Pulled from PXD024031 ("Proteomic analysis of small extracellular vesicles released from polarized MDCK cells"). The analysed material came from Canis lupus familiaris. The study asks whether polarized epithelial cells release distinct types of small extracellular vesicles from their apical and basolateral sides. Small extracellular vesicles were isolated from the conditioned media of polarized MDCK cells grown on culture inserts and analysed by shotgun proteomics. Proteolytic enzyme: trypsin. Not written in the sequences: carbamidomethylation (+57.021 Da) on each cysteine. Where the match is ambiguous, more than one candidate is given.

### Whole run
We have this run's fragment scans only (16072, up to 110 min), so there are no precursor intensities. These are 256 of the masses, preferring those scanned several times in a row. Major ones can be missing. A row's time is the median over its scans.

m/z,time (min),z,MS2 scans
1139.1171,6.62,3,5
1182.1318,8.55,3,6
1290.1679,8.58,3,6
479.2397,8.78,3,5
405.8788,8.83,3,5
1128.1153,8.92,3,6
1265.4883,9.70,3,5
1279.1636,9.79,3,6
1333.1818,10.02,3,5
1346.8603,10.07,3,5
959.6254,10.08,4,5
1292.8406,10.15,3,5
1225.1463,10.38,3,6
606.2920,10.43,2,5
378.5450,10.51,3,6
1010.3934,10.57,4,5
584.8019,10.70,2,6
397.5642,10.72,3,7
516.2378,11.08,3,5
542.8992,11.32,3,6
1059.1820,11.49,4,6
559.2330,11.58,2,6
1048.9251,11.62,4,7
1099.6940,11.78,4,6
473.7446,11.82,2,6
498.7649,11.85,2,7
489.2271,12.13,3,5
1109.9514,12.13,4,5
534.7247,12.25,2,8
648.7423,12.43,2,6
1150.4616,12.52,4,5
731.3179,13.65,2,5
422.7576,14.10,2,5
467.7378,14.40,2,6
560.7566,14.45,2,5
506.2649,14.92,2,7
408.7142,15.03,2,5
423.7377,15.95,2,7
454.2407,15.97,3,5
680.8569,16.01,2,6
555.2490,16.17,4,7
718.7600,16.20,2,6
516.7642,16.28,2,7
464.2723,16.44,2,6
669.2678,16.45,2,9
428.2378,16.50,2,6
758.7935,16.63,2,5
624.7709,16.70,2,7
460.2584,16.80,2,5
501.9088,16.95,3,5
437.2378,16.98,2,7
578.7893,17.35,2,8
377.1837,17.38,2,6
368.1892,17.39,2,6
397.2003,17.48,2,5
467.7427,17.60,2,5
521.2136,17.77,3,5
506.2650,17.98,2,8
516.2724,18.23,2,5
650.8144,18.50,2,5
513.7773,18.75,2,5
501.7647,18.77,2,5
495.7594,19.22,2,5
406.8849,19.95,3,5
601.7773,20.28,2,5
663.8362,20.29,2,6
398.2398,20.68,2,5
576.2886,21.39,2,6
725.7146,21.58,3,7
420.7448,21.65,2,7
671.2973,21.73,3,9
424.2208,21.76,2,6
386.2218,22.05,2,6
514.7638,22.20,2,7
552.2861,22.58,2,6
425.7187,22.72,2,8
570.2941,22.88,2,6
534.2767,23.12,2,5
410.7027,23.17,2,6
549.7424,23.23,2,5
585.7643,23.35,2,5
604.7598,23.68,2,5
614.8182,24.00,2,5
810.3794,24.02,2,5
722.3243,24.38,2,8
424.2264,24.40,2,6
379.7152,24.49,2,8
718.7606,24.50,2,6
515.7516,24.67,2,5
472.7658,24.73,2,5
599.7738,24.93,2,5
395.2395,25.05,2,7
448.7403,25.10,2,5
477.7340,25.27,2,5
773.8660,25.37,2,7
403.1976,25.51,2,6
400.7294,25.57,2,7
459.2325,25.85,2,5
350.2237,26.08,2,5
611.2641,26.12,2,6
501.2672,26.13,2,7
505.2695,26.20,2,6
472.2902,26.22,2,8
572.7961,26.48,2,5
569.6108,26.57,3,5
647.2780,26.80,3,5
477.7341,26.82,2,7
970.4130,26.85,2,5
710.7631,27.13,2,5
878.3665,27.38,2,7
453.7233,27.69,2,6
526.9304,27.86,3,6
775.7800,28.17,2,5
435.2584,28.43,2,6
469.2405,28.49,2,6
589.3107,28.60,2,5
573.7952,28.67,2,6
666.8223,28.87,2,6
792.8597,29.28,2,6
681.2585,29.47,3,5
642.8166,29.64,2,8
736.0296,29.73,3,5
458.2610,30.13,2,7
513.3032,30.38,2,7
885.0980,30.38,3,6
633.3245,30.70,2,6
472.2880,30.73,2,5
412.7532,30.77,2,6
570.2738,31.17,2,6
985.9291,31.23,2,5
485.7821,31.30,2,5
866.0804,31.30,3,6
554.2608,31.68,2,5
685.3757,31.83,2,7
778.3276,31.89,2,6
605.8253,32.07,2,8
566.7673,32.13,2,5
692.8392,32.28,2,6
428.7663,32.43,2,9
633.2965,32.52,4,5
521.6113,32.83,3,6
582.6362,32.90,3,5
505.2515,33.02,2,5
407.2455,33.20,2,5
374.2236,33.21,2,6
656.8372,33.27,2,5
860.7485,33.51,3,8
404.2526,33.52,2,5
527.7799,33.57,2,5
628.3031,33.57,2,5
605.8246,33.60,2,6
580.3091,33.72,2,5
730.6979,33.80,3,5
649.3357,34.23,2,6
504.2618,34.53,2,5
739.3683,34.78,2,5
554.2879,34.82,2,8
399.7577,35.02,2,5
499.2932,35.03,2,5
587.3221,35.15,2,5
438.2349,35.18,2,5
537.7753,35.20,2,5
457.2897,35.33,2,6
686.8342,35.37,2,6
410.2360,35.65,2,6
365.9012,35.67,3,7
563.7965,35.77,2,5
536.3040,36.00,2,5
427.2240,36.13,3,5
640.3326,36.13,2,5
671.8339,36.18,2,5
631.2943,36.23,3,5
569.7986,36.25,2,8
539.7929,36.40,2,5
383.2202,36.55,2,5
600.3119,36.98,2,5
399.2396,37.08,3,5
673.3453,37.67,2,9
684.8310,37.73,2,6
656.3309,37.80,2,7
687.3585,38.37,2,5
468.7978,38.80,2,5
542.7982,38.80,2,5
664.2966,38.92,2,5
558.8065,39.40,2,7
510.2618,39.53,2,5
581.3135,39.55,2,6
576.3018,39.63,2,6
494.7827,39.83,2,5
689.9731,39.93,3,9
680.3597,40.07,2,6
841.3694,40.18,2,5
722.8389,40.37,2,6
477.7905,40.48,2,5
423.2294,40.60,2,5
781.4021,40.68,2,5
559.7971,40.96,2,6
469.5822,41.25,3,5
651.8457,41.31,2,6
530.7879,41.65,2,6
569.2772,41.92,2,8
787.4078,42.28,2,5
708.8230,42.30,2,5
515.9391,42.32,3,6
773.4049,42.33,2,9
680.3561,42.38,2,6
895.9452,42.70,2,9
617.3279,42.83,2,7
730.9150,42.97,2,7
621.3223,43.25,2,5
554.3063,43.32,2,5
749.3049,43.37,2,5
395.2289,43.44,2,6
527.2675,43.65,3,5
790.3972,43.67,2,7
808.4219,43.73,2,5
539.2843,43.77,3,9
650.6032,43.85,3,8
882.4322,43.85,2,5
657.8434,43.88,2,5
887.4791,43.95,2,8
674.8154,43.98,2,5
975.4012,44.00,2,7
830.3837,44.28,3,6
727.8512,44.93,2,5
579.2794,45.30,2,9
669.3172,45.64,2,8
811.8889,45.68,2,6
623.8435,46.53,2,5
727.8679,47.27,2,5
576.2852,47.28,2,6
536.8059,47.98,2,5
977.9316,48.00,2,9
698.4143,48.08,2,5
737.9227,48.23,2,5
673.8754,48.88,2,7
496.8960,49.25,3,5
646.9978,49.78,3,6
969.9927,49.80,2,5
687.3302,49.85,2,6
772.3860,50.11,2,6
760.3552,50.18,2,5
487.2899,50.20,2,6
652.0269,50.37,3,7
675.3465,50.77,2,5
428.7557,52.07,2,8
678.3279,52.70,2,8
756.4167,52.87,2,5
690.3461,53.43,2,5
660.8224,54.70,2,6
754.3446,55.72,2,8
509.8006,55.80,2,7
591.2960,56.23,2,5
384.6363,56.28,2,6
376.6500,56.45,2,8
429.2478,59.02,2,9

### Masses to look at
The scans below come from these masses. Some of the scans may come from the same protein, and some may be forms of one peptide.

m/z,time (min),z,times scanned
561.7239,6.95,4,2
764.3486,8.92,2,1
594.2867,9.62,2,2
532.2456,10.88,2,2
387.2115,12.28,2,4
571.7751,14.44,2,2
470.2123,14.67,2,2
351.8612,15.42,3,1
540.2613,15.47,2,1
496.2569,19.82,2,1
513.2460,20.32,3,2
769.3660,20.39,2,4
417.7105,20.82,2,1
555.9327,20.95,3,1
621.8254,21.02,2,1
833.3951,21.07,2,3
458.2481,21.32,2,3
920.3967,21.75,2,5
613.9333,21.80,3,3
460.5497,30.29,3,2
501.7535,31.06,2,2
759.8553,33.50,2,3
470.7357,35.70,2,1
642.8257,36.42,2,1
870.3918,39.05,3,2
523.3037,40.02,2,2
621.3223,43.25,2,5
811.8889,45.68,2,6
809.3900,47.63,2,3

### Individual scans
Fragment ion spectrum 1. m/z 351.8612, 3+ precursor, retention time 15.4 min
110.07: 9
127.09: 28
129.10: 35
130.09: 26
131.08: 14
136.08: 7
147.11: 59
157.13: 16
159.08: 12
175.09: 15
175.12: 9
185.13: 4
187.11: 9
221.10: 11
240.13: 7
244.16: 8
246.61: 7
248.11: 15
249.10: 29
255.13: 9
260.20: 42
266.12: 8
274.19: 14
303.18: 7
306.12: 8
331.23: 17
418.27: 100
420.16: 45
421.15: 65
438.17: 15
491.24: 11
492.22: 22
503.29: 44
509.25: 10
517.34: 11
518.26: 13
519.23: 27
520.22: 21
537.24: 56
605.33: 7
Fragment assignments: 147.11 -> y1 +K | 260.20 -> y2 +I | 331.23 -> y3 +A | 418.27 -> y4 +S | 517.34 -> y5 +V | 266.12 -> b2 +QH | 438.17 -> b4 +GD | 537.24 -> b5 +V | 129.10 -> y1-H2O | 130.09 -> y1-NH3 | 248.11 -> b2-H2O | 249.10 -> b2-NH3 | 306.12 -> b3-NH3 | 420.16 -> b4-H2O | 421.15 -> b4-NH3 | 519.23 -> b5-H2O | 520.22 -> b5-NH3 | 509.25 -> a5 | 131.08 -> internal SA-CO | 157.13 -> internal AI-CO | 159.08 -> internal SA | 185.13 -> internal AI | 187.11 -> internal VS | 110.07 -> imm H
Best match: QHGDVVSAIK
Conf.: almost certain
Protein: Na(+)/H(+) exchange regulatory cofactor NHE-RF (NHERF1, A0A8P0SA85)

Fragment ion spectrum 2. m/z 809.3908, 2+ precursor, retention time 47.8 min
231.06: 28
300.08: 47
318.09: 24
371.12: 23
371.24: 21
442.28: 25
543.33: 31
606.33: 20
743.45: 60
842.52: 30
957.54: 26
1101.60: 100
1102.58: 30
Fragment assignments: 371.24 -> y3 +PRV | 442.28 -> y4 +A | 543.33 -> y5 +T | 743.45 -> y7 +SL | 842.52 -> y8 +V | 957.54 -> y9 +D | 1101.60 -> y11 +GS | 231.06 -> b2 +DD | 318.09 -> b3 +S | 606.33 -> y12-H2O++ | 300.08 -> b3-H2O | 371.12 -> b4-H2O
Best match: DDSAQGSDVSLTAPRV
Conf.: almost certain
Protein: DLA class I histocompatibility antigen, A9/A9 alpha chain (P18466)

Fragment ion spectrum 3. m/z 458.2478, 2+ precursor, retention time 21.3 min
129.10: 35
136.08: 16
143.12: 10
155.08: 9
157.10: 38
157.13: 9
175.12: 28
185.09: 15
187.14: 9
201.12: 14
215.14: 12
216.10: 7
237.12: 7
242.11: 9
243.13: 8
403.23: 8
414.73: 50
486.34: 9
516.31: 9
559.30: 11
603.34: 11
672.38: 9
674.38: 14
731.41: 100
Fragment assignments: 175.12 -> y1 +R | 403.23 -> y3 +VE | 516.31 -> y4 +L | 603.34 -> y5 +S | 674.38 -> y6 +A | 731.41 -> y7 +G | 414.73 -> y8++ +P | 185.09 -> b2 +SP | 242.11 -> b3 +G | 157.10 -> a2 | 155.08 -> internal PG | 201.12 -> internal SL | 216.10 -> internal GAS
Best match: SPGASLVER
Conf.: almost certain
Protein: Extended synaptotagmin-1 (A0A8C0NRU6)

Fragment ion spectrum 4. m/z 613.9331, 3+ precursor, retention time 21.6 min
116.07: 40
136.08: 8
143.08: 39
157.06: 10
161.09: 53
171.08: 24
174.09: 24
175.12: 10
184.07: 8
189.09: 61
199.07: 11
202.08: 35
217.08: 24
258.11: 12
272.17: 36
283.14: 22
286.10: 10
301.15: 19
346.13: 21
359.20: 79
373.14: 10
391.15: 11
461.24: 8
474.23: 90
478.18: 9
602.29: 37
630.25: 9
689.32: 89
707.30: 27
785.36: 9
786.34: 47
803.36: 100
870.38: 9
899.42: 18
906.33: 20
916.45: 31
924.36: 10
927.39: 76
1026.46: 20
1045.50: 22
Fragment assignments: 175.12 -> y1 +R | 272.17 -> y2 +P | 359.20 -> y3 +S | 474.23 -> y4 +D | 602.29 -> y5 +Q | 689.32 -> y6 +S | 803.36 -> y7 +N | 916.45 -> y8 +L | 1045.50 -> y9 +E | 189.09 -> b2 +ST | 478.18 -> b5 +SSD | 785.36 -> y7-H2O | 786.34 -> y7-NH3 | 899.42 -> y8-NH3 | 171.08 -> b2-H2O | 258.11 -> b3-H2O | 906.33 -> b9-H2O | 161.09 -> a2 | 199.07 -> internal DT-H2O | 217.08 -> internal DT | 346.13 -> internal SEE | 391.15 -> internal TSSD
Best match: STSSDTSEELNSQDSPR
Conf.: almost certain
Protein: Na(+)/H(+) exchange regulatory cofactor NHE-RF (NHERF1, A0A8P0SA85)
Probable co-eluting peptide: NSVGYMDDQAK (2+), giving 202.08 -> b2 | 301.15 -> b3 | 461.24 -> y4 | 707.30 -> y6 | 927.39 -> y8 | 1026.46 -> y9

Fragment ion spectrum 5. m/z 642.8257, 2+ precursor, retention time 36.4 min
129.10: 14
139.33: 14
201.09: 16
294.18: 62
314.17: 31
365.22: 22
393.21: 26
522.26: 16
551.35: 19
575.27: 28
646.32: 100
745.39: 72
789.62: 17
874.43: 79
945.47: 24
Fragment assignments: 575.27 -> y5 | 646.32 -> y6 +A | 745.39 -> y7 +V | 874.43 -> y8 +E | 945.47 -> y9 +A | 393.21 -> b4-H2O | 522.26 -> b5-H2O | 201.09 -> internal AE
Best match: EPLAEVASESPR
Conf.: highly likely
Protein: Na(+)/H(+) exchange regulatory cofactor NHE-RF (NHERF1, A0A8P0SA85)

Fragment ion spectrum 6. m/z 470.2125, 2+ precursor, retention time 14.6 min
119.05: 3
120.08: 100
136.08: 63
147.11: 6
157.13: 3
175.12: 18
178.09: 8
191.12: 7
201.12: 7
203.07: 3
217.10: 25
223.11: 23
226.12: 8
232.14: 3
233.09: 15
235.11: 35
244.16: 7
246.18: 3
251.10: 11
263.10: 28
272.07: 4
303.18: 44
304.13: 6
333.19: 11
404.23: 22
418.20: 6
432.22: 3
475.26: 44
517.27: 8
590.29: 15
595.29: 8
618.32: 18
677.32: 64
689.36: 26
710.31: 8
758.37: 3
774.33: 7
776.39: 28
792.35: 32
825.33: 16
Fragment assignments: 175.12 -> y1 +R | 232.14 -> y2 +G | 333.19 -> y3 +T | 404.23 -> y4 +A | 475.26 -> y5 +A | 590.29 -> y6 +D | 677.32 -> y7 +S | 792.35 -> y8 +D | 263.10 -> b2 +FD | 774.33 -> y8-H2O | 235.11 -> a2 | 203.07 -> internal DS | 120.08 -> imm F
Best match: FDSDAATGR
Conf.: almost certain
Protein: DLA class I histocompatibility antigen, A9/A9 alpha chain (P18466)

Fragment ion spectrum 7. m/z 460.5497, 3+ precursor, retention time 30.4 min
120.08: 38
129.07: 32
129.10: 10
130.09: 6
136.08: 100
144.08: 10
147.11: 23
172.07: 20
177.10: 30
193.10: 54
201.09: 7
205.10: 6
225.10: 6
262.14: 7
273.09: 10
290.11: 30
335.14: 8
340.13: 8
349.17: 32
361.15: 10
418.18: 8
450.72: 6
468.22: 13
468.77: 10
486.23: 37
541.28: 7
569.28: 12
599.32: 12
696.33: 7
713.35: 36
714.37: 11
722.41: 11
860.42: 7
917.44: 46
Fragment assignments: 147.11 -> y1 +K | 262.14 -> y2 +D | 349.17 -> y3 +S | 486.23 -> y4 +H | 599.32 -> y5 +L | 713.35 -> y6 +N | 860.42 -> y7 +F | 917.44 -> y8 +G | 129.07 -> b2 +GA | 129.10 -> y1-H2O | 130.09 -> y1-NH3 | 468.22 -> y4-H2O | 696.33 -> y6-NH3 | 450.72 -> y8-NH3++ | 225.10 -> b3-H2O | 144.08 -> internal NG-CO | 172.07 -> internal NG | 177.10 -> internal GF-CO | 205.10 -> internal GF | 335.14 -> internal NGY | 340.13 -> internal HSD | 120.08 -> imm F | 136.08 -> imm Y
Best match: GANGYGFNLHSDK
Conf.: almost certain
Protein: Na(+)/H(+) exchange regulatory cofactor NHE-RF (NHERF1, A0A8P0SA85)

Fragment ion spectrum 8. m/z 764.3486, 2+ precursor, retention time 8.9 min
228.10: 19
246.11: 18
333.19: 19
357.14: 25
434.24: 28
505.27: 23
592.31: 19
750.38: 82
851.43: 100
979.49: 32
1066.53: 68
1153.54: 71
Fragment assignments: 333.19 -> y3 +TGR | 434.24 -> y4 +T | 505.27 -> y5 +A | 592.31 -> y6 +S | 750.38 -> y8 +GT | 851.43 -> y9 +T | 979.49 -> y10 +Q | 1066.53 -> y11 +S | 1153.54 -> y12 +S | 246.11 -> b3 +TGS | 228.10 -> b3-H2O | 357.14 -> b4-H2O
Best match: TGSESSQTGTSATTGR
Conf.: almost certain
Protein: Eukaryotic translation initiation factor 4B (EIF4B, A0A8P0SCF6)

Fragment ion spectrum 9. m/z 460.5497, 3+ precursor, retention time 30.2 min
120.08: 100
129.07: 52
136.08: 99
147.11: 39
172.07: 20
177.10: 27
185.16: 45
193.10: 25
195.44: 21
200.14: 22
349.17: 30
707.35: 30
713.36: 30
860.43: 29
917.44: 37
Same precursor as scan 7 and at about the same time. The peaks in common include scan 7's b2, y1, y3, y6, y7 and y8.
Fragment assignments: 147.11 -> y1 +K | 349.17 -> y3 +SD | 713.36 -> y6 +NLH | 860.43 -> y7 +F | 917.44 -> y8 +G | 129.07 -> b2 +GA | 172.07 -> internal NG | 120.08 -> imm F | 136.08 -> imm Y
Best match: GANGYGFNLHSDK
Conf.: almost certain
Protein: Na(+)/H(+) exchange regulatory cofactor NHE-RF (NHERF1, A0A8P0SA85)

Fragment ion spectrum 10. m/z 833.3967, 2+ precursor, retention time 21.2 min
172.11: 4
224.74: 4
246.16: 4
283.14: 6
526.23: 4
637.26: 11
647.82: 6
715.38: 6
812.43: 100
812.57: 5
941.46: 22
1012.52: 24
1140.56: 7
Fragment assignments: 246.16 -> y2 +AR | 715.38 -> y7 | 812.43 -> y8 +P | 941.46 -> y9 +E | 1012.52 -> y10 +A | 1140.56 -> y11 +Q | 647.82 -> y13++ +PG | 526.23 -> b6 | 637.26 -> b7-NH3 | 172.11 -> a2 | 283.14 -> internal PGQ
Best match: AQDGPGQAEPPAATEAR
Conf.: highly likely
Protein: Na(+)/H(+) exchange regulatory cofactor NHE-RF (NHERF1, A0A8P0SA85)

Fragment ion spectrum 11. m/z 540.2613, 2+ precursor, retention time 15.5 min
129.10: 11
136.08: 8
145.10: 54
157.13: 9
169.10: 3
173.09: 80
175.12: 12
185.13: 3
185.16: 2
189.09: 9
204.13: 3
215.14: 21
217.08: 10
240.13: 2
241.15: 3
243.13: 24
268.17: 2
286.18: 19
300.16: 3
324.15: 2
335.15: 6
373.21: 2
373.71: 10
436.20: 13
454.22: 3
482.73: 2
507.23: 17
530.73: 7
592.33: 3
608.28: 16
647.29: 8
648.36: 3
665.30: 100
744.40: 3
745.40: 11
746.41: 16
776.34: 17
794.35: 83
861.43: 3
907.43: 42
Fragment assignments: 175.12 -> y1 +R | 335.15 -> y2 +C | 436.20 -> y3 +T | 507.23 -> y4 +A | 608.28 -> y5 +T | 665.30 -> y6 +G | 794.35 -> y7 +E | 907.43 -> y8 +L | 454.22 -> y8++ | 173.09 -> b2 +TA | 286.18 -> b3 +L | 647.29 -> y6-H2O | 324.15 -> y6-H2O++ | 776.34 -> y7-H2O | 268.17 -> b3-H2O | 145.10 -> a2 | 157.13 -> internal AL-CO | 185.13 -> internal AL | 215.14 -> internal LE-CO | 243.13 -> internal LE | 300.16 -> internal LEG
Best match: TALEGTATCR
Conf.: almost certain
Protein: Heme-binding protein 1 (GPRC5D, A0A8I3PNM0)

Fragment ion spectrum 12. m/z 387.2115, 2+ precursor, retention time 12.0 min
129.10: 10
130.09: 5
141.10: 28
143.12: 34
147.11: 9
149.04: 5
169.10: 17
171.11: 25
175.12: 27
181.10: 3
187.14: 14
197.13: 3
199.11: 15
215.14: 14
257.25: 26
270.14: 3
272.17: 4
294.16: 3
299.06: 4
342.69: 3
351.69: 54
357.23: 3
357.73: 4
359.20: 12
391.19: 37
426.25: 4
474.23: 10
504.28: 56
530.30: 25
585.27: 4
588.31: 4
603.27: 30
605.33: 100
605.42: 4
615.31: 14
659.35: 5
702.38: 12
Fragment assignments: 175.12 -> y1 +R | 391.19 -> y3 +SE | 504.28 -> y4 +I | 605.33 -> y5 +T | 702.38 -> y6 +P | 351.69 -> y6++ | 169.10 -> b2 +AP | 270.14 -> b3 +T | 294.16 -> y5-H2O++ | 342.69 -> y6-H2O++ | 141.10 -> a2 | 171.11 -> internal PT-CO | 181.10 -> internal PT-H2O | 187.14 -> internal TI-CO | 197.13 -> internal TI-H2O | 199.11 -> internal PT | 215.14 -> internal TI
Best match: APTISER
Conf.: almost certain
Protein: Serine/threonine-protein kinase OSR1 (OXSR1, A0A8P0NZQ8)

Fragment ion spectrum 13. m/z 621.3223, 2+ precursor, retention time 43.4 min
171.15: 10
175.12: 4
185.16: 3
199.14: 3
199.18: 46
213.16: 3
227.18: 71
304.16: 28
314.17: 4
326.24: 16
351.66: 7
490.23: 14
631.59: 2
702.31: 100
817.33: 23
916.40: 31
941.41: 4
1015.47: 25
Fragment assignments: 175.12 -> y1 +R | 304.16 -> y2 +E | 490.23 -> y4 +AD | 702.31 -> y6 +PD | 351.66 -> y6++ | 817.33 -> y7 +D | 916.40 -> y8 +V | 1015.47 -> y9 +V | 227.18 -> b2 +LL | 326.24 -> b3 +V | 199.18 -> a2 | 171.15 -> internal VV-CO | 185.16 -> internal LV-CO | 199.14 -> internal VV | 213.16 -> internal LV | 314.17 -> internal VVD
Best match: LLVVDPDADER
Conf.: almost certain
Protein: Na(+)/H(+) exchange regulatory cofactor NHE-RF (NHERF1, A0A8P0SA85)

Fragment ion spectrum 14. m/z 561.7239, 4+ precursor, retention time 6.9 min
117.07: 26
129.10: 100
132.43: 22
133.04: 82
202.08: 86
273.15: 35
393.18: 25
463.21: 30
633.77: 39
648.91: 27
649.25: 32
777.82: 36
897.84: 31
Fragment assignments: 463.21 -> y3 +CQR | 393.18 -> y6++ +GQH | 633.77 -> y10++ | 777.82 -> y12++ +CQ | 202.08 -> b3 +SGG | 117.07 -> a2 | 133.04 -> imm C(cam)
Best match: SGGVCNDCQHNTEGQHCQR
Conf.: highly likely
Protein: Netrin-4 (NTN4, A0A8C0NCN7)

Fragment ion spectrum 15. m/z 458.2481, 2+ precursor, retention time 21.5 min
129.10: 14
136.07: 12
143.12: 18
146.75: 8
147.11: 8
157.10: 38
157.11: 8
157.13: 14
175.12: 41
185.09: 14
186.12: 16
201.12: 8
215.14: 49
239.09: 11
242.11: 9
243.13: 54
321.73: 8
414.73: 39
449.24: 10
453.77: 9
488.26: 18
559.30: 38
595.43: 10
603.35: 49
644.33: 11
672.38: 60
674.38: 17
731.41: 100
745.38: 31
The same precursor as scan 3 and at about the same time. The peaks in common include scan 3's b2, b3, y1, y5, y6, y7 and y8++.
Fragment assignments: 175.12 -> y1 +R | 603.35 -> y5 | 674.38 -> y6 +A | 731.41 -> y7 +G | 414.73 -> y8++ +P | 185.09 -> b2 +SP | 242.11 -> b3 +G | 157.11 -> y1-H2O | 157.10 -> a2 | 449.24 -> precursor-H2O++ | 201.12 -> internal SL
Best match: SPGASLVER
Conf.: almost certain
Protein: Extended synaptotagmin-1 (A0A8C0NRU6)

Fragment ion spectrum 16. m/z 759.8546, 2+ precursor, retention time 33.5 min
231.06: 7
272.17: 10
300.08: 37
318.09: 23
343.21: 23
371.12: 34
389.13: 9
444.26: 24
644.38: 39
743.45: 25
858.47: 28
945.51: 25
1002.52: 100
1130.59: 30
Against scan 2, this peptide measures about 99.07 Da lighter. The peaks in common include that scan's b2 and b3. Moved by the same mass: that scan's y3 to 272.17 (y2 here), y4 to 343.21 (y3 here), y5 to 444.26 (y4 here), y7 to 644.38 (y6 here), y8 to 743.45 (y7 here).
Fragment assignments: 272.17 -> y2 +PR | 343.21 -> y3 +A | 444.26 -> y4 +T | 644.38 -> y6 +SL | 743.45 -> y7 +V | 858.47 -> y8 +D | 945.51 -> y9 +S | 1002.52 -> y10 +G | 1130.59 -> y11 +Q | 231.06 -> b2 +DD | 318.09 -> b3 +S | 389.13 -> b4 +A | 300.08 -> b3-H2O | 371.12 -> b4-H2O
Best match: DDSAQGSDVSLTAPR
Conf.: almost certain
Protein: DLA class I histocompatibility antigen, A9/A9 alpha chain (P18466)

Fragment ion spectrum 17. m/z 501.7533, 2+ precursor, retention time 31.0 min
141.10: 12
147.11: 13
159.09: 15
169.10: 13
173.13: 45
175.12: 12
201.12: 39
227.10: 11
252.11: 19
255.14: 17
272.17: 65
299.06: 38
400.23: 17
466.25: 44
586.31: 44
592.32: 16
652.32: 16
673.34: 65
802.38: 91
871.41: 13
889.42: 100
Fragment assignments: 175.12 -> y1 +R | 272.17 -> y2 +P | 400.23 -> y3 +Q | 586.31 -> y4 +W | 673.34 -> y5 +S | 802.38 -> y6 +E | 889.42 -> y7 +S | 201.12 -> b2 +LS | 255.14 -> y2-NH3 | 871.41 -> y7-H2O | 173.13 -> a2 | 159.09 -> imm W
Best match: LSESWQPR
Conf.: almost certain
Protein: CD109 antigen (CD109, A0A5F4D8V4)

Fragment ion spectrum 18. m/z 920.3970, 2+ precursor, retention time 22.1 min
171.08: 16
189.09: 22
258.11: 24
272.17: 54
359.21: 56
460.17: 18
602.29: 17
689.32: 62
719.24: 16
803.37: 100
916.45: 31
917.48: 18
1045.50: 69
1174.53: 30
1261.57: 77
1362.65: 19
Same neutral mass as scan 4, at another charge. The peaks in common include scan 4's b2, y2, y3, y5, y6, y7, y8 and y9.
Fragment assignments: 272.17 -> y2 +PR | 359.21 -> y3 +S | 602.29 -> y5 +QD | 689.32 -> y6 +S | 803.37 -> y7 +N | 916.45 -> y8 +L | 1045.50 -> y9 +E | 1174.53 -> y10 +E | 1261.57 -> y11 +S | 189.09 -> b2 +ST | 171.08 -> b2-H2O | 258.11 -> b3-H2O | 460.17 -> b5-H2O
Best match: STSSDTSEELNSQDSPR
Conf.: almost certain
Protein: Na(+)/H(+) exchange regulatory cofactor NHE-RF (NHERF1, A0A8P0SA85)

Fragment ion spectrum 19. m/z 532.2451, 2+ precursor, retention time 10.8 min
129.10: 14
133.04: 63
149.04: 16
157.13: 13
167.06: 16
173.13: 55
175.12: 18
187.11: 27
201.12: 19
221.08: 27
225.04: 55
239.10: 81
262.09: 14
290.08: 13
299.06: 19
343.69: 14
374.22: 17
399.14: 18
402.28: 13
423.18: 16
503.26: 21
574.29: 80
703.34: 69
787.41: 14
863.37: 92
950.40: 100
Fragment assignments: 175.12 -> y1 +R | 374.22 -> y3 +QA | 503.26 -> y4 +E | 574.29 -> y5 +A | 703.34 -> y6 +E | 863.37 -> y7 +C | 950.40 -> y8 +S | 201.12 -> b2 +IS | 423.18 -> y7-H2O++ | 173.13 -> a2 | 262.09 -> internal CE-CO | 290.08 -> internal CE | 133.04 -> imm C(cam)
Best match: ISCEAEQAR
Conf.: almost certain
Protein: protein-tyrosine-phosphatase (PTPN12, A0A8C0SYP1)

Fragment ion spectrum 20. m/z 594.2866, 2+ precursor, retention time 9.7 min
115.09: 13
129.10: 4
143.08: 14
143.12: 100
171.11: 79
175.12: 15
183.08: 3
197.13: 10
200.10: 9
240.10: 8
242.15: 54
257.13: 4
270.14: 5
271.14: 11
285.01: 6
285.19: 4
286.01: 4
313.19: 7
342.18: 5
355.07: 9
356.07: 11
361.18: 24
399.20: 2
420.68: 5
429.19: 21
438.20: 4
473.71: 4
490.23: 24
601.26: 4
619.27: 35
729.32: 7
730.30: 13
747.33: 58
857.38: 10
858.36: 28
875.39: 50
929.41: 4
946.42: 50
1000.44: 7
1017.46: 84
Fragment assignments: 175.12 -> y1 +R | 361.18 -> y3 +GE | 490.23 -> y4 +E | 619.27 -> y5 +E | 747.33 -> y6 +Q | 875.39 -> y7 +Q | 438.20 -> y7++ | 946.42 -> y8 +A | 473.71 -> y8++ | 1017.46 -> y9 +A | 171.11 -> b2 +AV | 242.15 -> b3 +A | 313.19 -> b4 +A | 601.26 -> y5-H2O | 729.32 -> y6-H2O | 730.30 -> y6-NH3 | 857.38 -> y7-H2O | 858.36 -> y7-NH3 | 429.19 -> y7-H2O++ | 1000.44 -> y9-NH3 | 143.12 -> a2 | 285.19 -> a4 | 115.09 -> internal AA-CO | 143.08 -> internal AA | 200.10 -> internal AQ | 257.13 -> internal QQ | 271.14 -> internal AAQ | 399.20 -> internal AAQQ
Best match: AVAAQQEEGER
Conf.: almost certain
Protein: Multimerin-2 (A0A8C0YUV5)

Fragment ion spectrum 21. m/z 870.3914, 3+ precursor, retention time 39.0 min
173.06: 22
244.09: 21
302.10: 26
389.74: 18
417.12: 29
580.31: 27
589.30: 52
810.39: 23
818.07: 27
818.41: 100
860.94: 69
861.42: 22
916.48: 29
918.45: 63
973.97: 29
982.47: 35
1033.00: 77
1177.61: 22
Fragment assignments: 580.31 -> y5 | 1177.61 -> y11 | 589.30 -> y11++ | 810.39 -> y15++ | 860.94 -> y16++ +T | 918.45 -> y17++ +D | 982.47 -> y18++ +Q | 1033.00 -> y19++ +T | 173.06 -> b2 +DG | 302.10 -> b3 +E | 417.12 -> b4 +D | 973.97 -> y18-NH3++ | 244.09 -> internal DQ
Best match: DGEDQTQDTEVVDTRPAGDGTFQK
Conf.: highly likely
Protein: DLA class I histocompatibility antigen, A9/A9 alpha chain (P18466)

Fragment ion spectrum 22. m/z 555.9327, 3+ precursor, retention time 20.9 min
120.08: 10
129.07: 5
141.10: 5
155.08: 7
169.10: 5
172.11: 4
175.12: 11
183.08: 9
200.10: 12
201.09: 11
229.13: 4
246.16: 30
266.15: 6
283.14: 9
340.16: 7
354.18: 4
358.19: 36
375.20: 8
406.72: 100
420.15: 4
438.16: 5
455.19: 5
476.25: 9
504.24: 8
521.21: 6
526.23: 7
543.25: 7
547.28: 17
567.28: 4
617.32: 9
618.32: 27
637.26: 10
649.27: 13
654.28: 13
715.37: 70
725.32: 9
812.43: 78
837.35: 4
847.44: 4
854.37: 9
The same neutral mass as scan 10, in a different charge state and at about the same time. Recurring here: that scan's b6, y2, y7 and y8.
Fragment assignments: 175.12 -> y1 +R | 246.16 -> y2 +A | 375.20 -> y3 +E | 476.25 -> y4 +T | 547.28 -> y5 +A | 618.32 -> y6 +A | 715.37 -> y7 +P | 358.19 -> y7++ | 812.43 -> y8 +P | 406.72 -> y8++ | 200.10 -> b2 +AQ | 526.23 -> b6 | 654.28 -> b7 +Q | 725.32 -> b8 +A | 854.37 -> b9 +E | 229.13 -> y2-NH3 | 183.08 -> b2-NH3 | 637.26 -> b7-NH3 | 172.11 -> a2 | 141.10 -> internal PA-CO | 155.08 -> internal GP | 169.10 -> internal PA | 201.09 -> internal AE | 266.15 -> internal PPA | 283.14 -> internal PGQ | 340.16 -> internal GPGQ | 354.18 -> internal PGQA | 567.28 -> internal PPAATE
Best match: AQDGPGQAEPPAATEAR
Conf.: almost certain
Protein: Na(+)/H(+) exchange regulatory cofactor NHE-RF (NHERF1, A0A8P0SA85)

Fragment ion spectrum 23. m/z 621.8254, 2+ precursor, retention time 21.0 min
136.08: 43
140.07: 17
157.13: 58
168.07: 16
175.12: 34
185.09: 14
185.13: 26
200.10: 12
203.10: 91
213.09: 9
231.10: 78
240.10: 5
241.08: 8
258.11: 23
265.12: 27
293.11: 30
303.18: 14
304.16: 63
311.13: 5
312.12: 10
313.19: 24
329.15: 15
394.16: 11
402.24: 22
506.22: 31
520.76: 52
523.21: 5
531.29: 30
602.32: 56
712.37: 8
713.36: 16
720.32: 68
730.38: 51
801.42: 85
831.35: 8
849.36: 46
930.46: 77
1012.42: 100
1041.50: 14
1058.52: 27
Fragment assignments: 175.12 -> y1 +R | 303.18 -> y2 +Q | 402.24 -> y3 +V | 531.29 -> y4 +E | 602.32 -> y5 +A | 730.38 -> y6 +Q | 801.42 -> y7 +A | 930.46 -> y8 +E | 1058.52 -> y9 +Q | 185.13 -> b2 +AL | 313.19 -> b3 +Q | 713.36 -> y6-NH3 | 1041.50 -> y9-NH3 | 520.76 -> y9-H2O++ | 157.13 -> a2 | 200.10 -> internal AQ | 240.10 -> internal QE-H2O | 258.11 -> internal QE | 311.13 -> internal QEA-H2O | 329.15 -> internal QEA
Best match: ALQEAQAEVQR
Conf.: almost certain
Protein: Multimerin-2 (A0A8C0YUV5)
Probable co-eluting peptide: TEYEVDSDER (2+), giving 231.10 -> b2 | 304.16 -> y2 | 394.16 -> b3 | 506.22 -> y4 | 523.21 -> b4 | 720.32 -> y6 | 849.36 -> y7 | 1012.42 -> y8

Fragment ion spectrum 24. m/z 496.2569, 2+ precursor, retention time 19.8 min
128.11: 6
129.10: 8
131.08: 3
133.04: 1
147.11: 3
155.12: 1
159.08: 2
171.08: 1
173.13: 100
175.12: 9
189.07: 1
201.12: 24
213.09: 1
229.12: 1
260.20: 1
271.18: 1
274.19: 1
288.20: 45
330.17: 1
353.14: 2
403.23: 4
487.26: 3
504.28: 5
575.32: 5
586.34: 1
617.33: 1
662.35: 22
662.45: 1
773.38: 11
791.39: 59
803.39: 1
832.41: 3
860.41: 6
Fragment assignments: 175.12 -> y1 +R | 288.20 -> y2 +I | 403.23 -> y3 +D | 504.28 -> y4 +T | 575.32 -> y5 +A | 662.35 -> y6 +S | 791.39 -> y7 +E | 201.12 -> b2 +TV | 330.17 -> b3 +E | 271.18 -> y2-NH3 | 773.38 -> y7-H2O | 173.13 -> a2 | 131.08 -> internal SA-CO | 159.08 -> internal SA | 229.12 -> internal VE
Best match: TVESATDIR
Conf.: almost certain
Protein: Lysosome-associated membrane glycoprotein 1 (LAMP1, A0A8C0S792)

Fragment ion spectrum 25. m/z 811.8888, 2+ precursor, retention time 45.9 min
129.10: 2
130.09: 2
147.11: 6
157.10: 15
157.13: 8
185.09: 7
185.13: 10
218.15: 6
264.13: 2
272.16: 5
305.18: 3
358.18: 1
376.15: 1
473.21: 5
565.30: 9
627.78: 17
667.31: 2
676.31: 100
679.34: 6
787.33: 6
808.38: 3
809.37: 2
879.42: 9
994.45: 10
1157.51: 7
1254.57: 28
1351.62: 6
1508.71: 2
Fragment assignments: 147.11 -> y1 +K | 218.15 -> y2 +A | 305.18 -> y3 +S | 565.30 -> y5 +PY | 679.34 -> y6 +N | 808.38 -> y7 +E | 879.42 -> y8 +A | 994.45 -> y9 +D | 1157.51 -> y10 +Y | 1254.57 -> y11 +P | 627.78 -> y11++ | 1351.62 -> y12 +P | 676.31 -> y12++ | 185.13 -> b2 +AL | 272.16 -> b3 +S | 129.10 -> y1-H2O | 130.09 -> y1-NH3 | 667.31 -> y12-H2O++ | 157.13 -> a2 | 157.10 -> internal SP-CO | 185.09 -> internal SP | 358.18 -> internal PPY | 376.15 -> internal PYD | 473.21 -> internal PPYD
Best match: ALSPPYDAENPYSAK
Conf.: almost certain
Protein: Netrin-4 (NTN4, A0A8C0NCN7)

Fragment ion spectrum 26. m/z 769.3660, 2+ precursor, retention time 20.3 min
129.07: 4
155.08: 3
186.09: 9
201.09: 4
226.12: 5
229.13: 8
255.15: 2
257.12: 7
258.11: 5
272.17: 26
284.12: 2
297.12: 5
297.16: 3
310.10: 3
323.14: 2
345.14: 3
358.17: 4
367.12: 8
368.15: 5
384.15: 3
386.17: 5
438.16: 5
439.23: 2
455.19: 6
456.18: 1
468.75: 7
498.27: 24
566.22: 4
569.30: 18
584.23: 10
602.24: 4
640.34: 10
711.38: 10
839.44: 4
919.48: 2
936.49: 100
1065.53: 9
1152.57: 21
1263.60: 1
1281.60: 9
Fragment assignments: 272.17 -> y2 +PR | 498.27 -> y4 +PE | 569.30 -> y5 +A | 640.34 -> y6 +A | 711.38 -> y7 +A | 839.44 -> y8 +Q | 936.49 -> y9 +P | 468.75 -> y9++ | 1065.53 -> y10 +E | 1152.57 -> y11 +S | 1281.60 -> y12 +E | 129.07 -> b2 +GA | 186.09 -> b3 +G | 257.12 -> b4 +A | 386.17 -> b5 +E | 602.24 -> b7 +SE | 255.15 -> y2-NH3 | 1263.60 -> y12-H2O | 368.15 -> b5-H2O | 455.19 -> b6-H2O | 584.23 -> b7-H2O | 229.13 -> a4 | 358.17 -> a5 | 201.09 -> internal AE | 226.12 -> internal PQ | 258.11 -> internal GAE | 297.16 -> internal PQA | 345.14 -> internal GAES | 439.23 -> internal PQAAA
Best match: GAGAESEPQAAAPEPR
Conf.: almost certain
Protein: Na(+)/H(+) exchange regulatory cofactor NHE-RF (NHERF1, A0A8P0SA85)

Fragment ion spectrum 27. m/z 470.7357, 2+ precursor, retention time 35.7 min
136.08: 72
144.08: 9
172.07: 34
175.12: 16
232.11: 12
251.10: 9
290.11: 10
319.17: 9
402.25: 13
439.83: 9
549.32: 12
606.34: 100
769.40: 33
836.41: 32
Fragment assignments: 175.12 -> y1 +R | 402.25 -> y3 +LN | 549.32 -> y4 +F | 606.34 -> y5 +G | 769.40 -> y6 +Y | 172.07 -> b2 +NG | 144.08 -> a2 | 136.08 -> imm Y
Best match: NGYGFLNR
Conf.: about even
Other candidates: NGYGFINR (about even)
The I/L forms fit the peaks equally well.
Protein: CSD domain-containing protein (LOC479011, A0A8C0MGN4)

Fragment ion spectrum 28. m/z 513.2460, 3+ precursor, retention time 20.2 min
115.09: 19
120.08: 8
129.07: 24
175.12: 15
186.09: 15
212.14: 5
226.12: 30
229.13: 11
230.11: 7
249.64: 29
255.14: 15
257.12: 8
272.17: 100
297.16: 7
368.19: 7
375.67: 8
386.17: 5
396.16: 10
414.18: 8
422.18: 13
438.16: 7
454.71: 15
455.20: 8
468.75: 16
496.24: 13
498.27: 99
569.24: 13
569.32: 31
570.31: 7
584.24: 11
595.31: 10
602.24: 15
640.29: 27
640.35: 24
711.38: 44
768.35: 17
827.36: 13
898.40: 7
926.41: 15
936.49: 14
The same neutral mass as scan 26, at another charge and at about the same time. Shared peaks include that scan's b4, b5, b7, y2, y4, y7, y9 and y9++.
Fragment assignments: 175.12 -> y1 +R | 272.17 -> y2 +P | 498.27 -> y4 +PE | 249.64 -> y4++ | 711.38 -> y7 +AAA | 936.49 -> y9 +PQ | 468.75 -> y9++ | 129.07 -> b2 +GA | 186.09 -> b3 +G | 257.12 -> b4 +A | 386.17 -> b5 +E | 602.24 -> b7 +SE | 827.36 -> b9 +PQ | 898.40 -> b10 +A | 255.14 -> y2-NH3 | 584.24 -> b7-H2O | 229.13 -> a4 | 226.12 -> internal PQ | 297.16 -> internal PQA | 368.19 -> internal PQAA
Best match: GAGAESEPQAAAPEPR
Conf.: almost certain
Protein: Na(+)/H(+) exchange regulatory cofactor NHE-RF (NHERF1, A0A8P0SA85)

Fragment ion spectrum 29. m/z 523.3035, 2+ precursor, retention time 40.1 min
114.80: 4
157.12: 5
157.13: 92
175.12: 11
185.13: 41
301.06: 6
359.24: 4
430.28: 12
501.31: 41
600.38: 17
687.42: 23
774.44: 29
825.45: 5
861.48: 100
Fragment assignments: 175.12 -> y1 +R | 359.24 -> y3 +LA | 430.28 -> y4 +A | 501.31 -> y5 +A | 600.38 -> y6 +V | 687.42 -> y7 +S | 774.44 -> y8 +S | 861.48 -> y9 +S | 185.13 -> b2 +AL | 157.13 -> a2
Best match: ALSSSVAALAR
Conf.: almost certain
Protein: Multimerin-2 (A0A8C0YUV5)

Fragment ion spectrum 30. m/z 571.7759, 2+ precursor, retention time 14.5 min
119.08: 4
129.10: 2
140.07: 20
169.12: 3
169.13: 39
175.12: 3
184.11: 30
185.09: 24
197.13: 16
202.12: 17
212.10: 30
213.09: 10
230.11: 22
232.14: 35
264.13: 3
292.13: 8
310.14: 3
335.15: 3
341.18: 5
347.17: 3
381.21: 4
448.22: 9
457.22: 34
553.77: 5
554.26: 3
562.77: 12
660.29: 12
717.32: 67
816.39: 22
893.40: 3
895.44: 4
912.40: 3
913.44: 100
Fragment assignments: 175.12 -> y1 +R | 232.14 -> y2 +G | 347.17 -> y3 +D | 660.29 -> y6 +SPE | 717.32 -> y7 +G | 816.39 -> y8 +V | 913.44 -> y9 +P | 457.22 -> y9++ | 230.11 -> b2 +QT | 448.22 -> y9-H2O++ | 212.10 -> b2-H2O | 213.09 -> b2-NH3 | 310.14 -> b3-NH3 | 893.40 -> b9-H2O | 202.12 -> a2 | 562.77 -> precursor-H2O++ | 169.13 -> internal PV-CO | 185.09 -> internal SP | 197.13 -> internal PV | 341.18 -> internal PVGS
Best match: QTPVGSPEDGR
Conf.: almost certain
Protein: Multimerin-2 (A0A8C0YUV5)

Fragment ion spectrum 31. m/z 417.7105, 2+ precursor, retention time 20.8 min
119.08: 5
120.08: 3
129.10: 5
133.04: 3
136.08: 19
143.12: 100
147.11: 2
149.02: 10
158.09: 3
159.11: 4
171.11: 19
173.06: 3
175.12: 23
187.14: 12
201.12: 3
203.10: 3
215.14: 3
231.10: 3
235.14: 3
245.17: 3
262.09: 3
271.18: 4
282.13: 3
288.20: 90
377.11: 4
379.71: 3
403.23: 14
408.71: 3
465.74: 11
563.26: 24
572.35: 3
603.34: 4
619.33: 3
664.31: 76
Fragment assignments: 175.12 -> y1 +R | 288.20 -> y2 +I | 403.23 -> y3 +D | 563.26 -> y4 +C | 282.13 -> y4++ | 664.31 -> y5 +T | 171.11 -> b2 +GI | 158.09 -> y1-NH3 | 271.18 -> y2-NH3 | 143.12 -> a2 | 408.71 -> precursor-H2O++ | 187.14 -> internal IT-CO | 215.14 -> internal IT | 262.09 -> internal TC | 377.11 -> internal TCD | 133.04 -> imm C(cam)
Best match: GITCDIR
Conf.: almost certain
Protein: Multidrug resistance-associated protein 1 (ABCC2, A0A8C0T222)

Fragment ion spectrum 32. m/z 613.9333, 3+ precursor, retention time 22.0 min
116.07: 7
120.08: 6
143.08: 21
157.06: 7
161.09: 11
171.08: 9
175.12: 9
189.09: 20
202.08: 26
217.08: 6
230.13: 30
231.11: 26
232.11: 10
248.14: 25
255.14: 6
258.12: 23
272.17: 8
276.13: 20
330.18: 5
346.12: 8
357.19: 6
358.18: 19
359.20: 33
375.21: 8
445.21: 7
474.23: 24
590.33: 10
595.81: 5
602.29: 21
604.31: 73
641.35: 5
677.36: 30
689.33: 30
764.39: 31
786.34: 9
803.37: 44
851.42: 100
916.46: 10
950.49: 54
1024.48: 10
The same precursor as scan 4 and at about the same time. The peaks in common include scan 4's y1, y2, y3, y4, y5, y6, y7 and y8.
Fragment assignments: 175.12 -> y1 +R | 272.17 -> y2 +P | 359.20 -> y3 +S | 474.23 -> y4 +D | 602.29 -> y5 +Q | 689.33 -> y6 +S | 803.37 -> y7 +N | 916.46 -> y8 +L | 189.09 -> b2 +ST | 255.14 -> y2-NH3 | 786.34 -> y7-NH3 | 171.08 -> b2-H2O | 161.09 -> a2 | 346.12 -> internal SEE
Best match: STSSDTSEELNSQDSPR
Conf.: almost certain
Protein: Na(+)/H(+) exchange regulatory cofactor NHE-RF (NHERF1, A0A8P0SA85)

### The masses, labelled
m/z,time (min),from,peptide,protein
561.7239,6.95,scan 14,SGGVCNDCQHNTEGQHCQR,NTN4
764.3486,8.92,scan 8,TGSESSQTGTSATTGR,EIF4B
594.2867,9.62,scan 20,AVAAQQEEGER,Multimerin-2 (A0A8C0YUV5)
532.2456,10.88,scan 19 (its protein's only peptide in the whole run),ISCEAEQAR,PTPN12 (rests on one peptide)
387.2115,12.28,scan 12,APTISER,OXSR1
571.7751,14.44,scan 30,QTPVGSPEDGR,Multimerin-2 (A0A8C0YUV5)
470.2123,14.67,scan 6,FDSDAATGR,"DLA class I histocompatibility antigen, A9/A9 alpha chain (P18466)"
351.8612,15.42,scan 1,QHGDVVSAIK,NHERF1
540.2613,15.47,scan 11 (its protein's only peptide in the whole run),TALEGTATCR,GPRC5D (rests on one peptide)
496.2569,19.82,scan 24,TVESATDIR,LAMP1
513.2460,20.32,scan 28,GAGAESEPQAAAPEPR,NHERF1
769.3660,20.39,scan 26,GAGAESEPQAAAPEPR,NHERF1
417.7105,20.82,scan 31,GITCDIR,ABCC2
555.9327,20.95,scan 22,AQDGPGQAEPPAATEAR,NHERF1
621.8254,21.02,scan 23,ALQEAQAEVQR,Multimerin-2 (A0A8C0YUV5)
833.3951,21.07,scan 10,AQDGPGQAEPPAATEAR,NHERF1
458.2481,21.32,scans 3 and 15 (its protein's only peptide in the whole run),SPGASLVER,Extended synaptotagmin-1 (A0A8C0NRU6) (rests on one peptide)
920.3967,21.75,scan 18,STSSDTSEELNSQDSPR,NHERF1
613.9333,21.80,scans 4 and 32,STSSDTSEELNSQDSPR,NHERF1
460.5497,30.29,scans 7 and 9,GANGYGFNLHSDK,NHERF1
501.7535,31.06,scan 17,LSESWQPR,CD109
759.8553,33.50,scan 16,DDSAQGSDVSLTAPR,"DLA class I histocompatibility antigen, A9/A9 alpha chain (P18466)"
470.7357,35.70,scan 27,NGYGFLNR (I or L uncertain),CSD domain-containing protein (A0A8C0MGN4)
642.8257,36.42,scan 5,EPLAEVASESPR,NHERF1
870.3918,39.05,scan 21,DGEDQTQDTEVVDTRPAGDGTFQK,"DLA class I histocompatibility antigen, A9/A9 alpha chain (P18466)"
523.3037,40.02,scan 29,ALSSSVAALAR,Multimerin-2 (A0A8C0YUV5)
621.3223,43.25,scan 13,LLVVDPDADER,NHERF1
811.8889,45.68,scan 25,ALSPPYDAENPYSAK,NTN4
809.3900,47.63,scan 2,DDSAQGSDVSLTAPRV,"DLA class I histocompatibility antigen, A9/A9 alpha chain (P18466)"

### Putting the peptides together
- Scans 1, 4, 5, 7, 9, 10, 13, 18, 22, 26, 28 and 32: 7 peptides of Na(+)/H(+) exchange regulatory cofactor NHE-RF (NHERF1, A0A8P0SA85). These scans cover residues 88-98, 113-145, 167-179, 218-227, 278-289 and 295-311 of its 366 residues.
- Scans 2, 6, 16 and 21: 4 peptides of DLA class I histocompatibility antigen, A9/A9 alpha chain (P18466). These scans cover residues 60-68, 245-268 and 347-362 of its 362 residues.
- Scans 14 and 25: 2 peptides of Netrin-4 (NTN4, A0A8C0NCN7). These scans cover residues 229-243 and 384-402 of its 678 residues.
- Scans 20, 23, 29 and 30: 4 peptides of Multimerin-2 (A0A8C0YUV5). These scans cover residues 589-610, 631-641 and 912-922 of its 968 residues.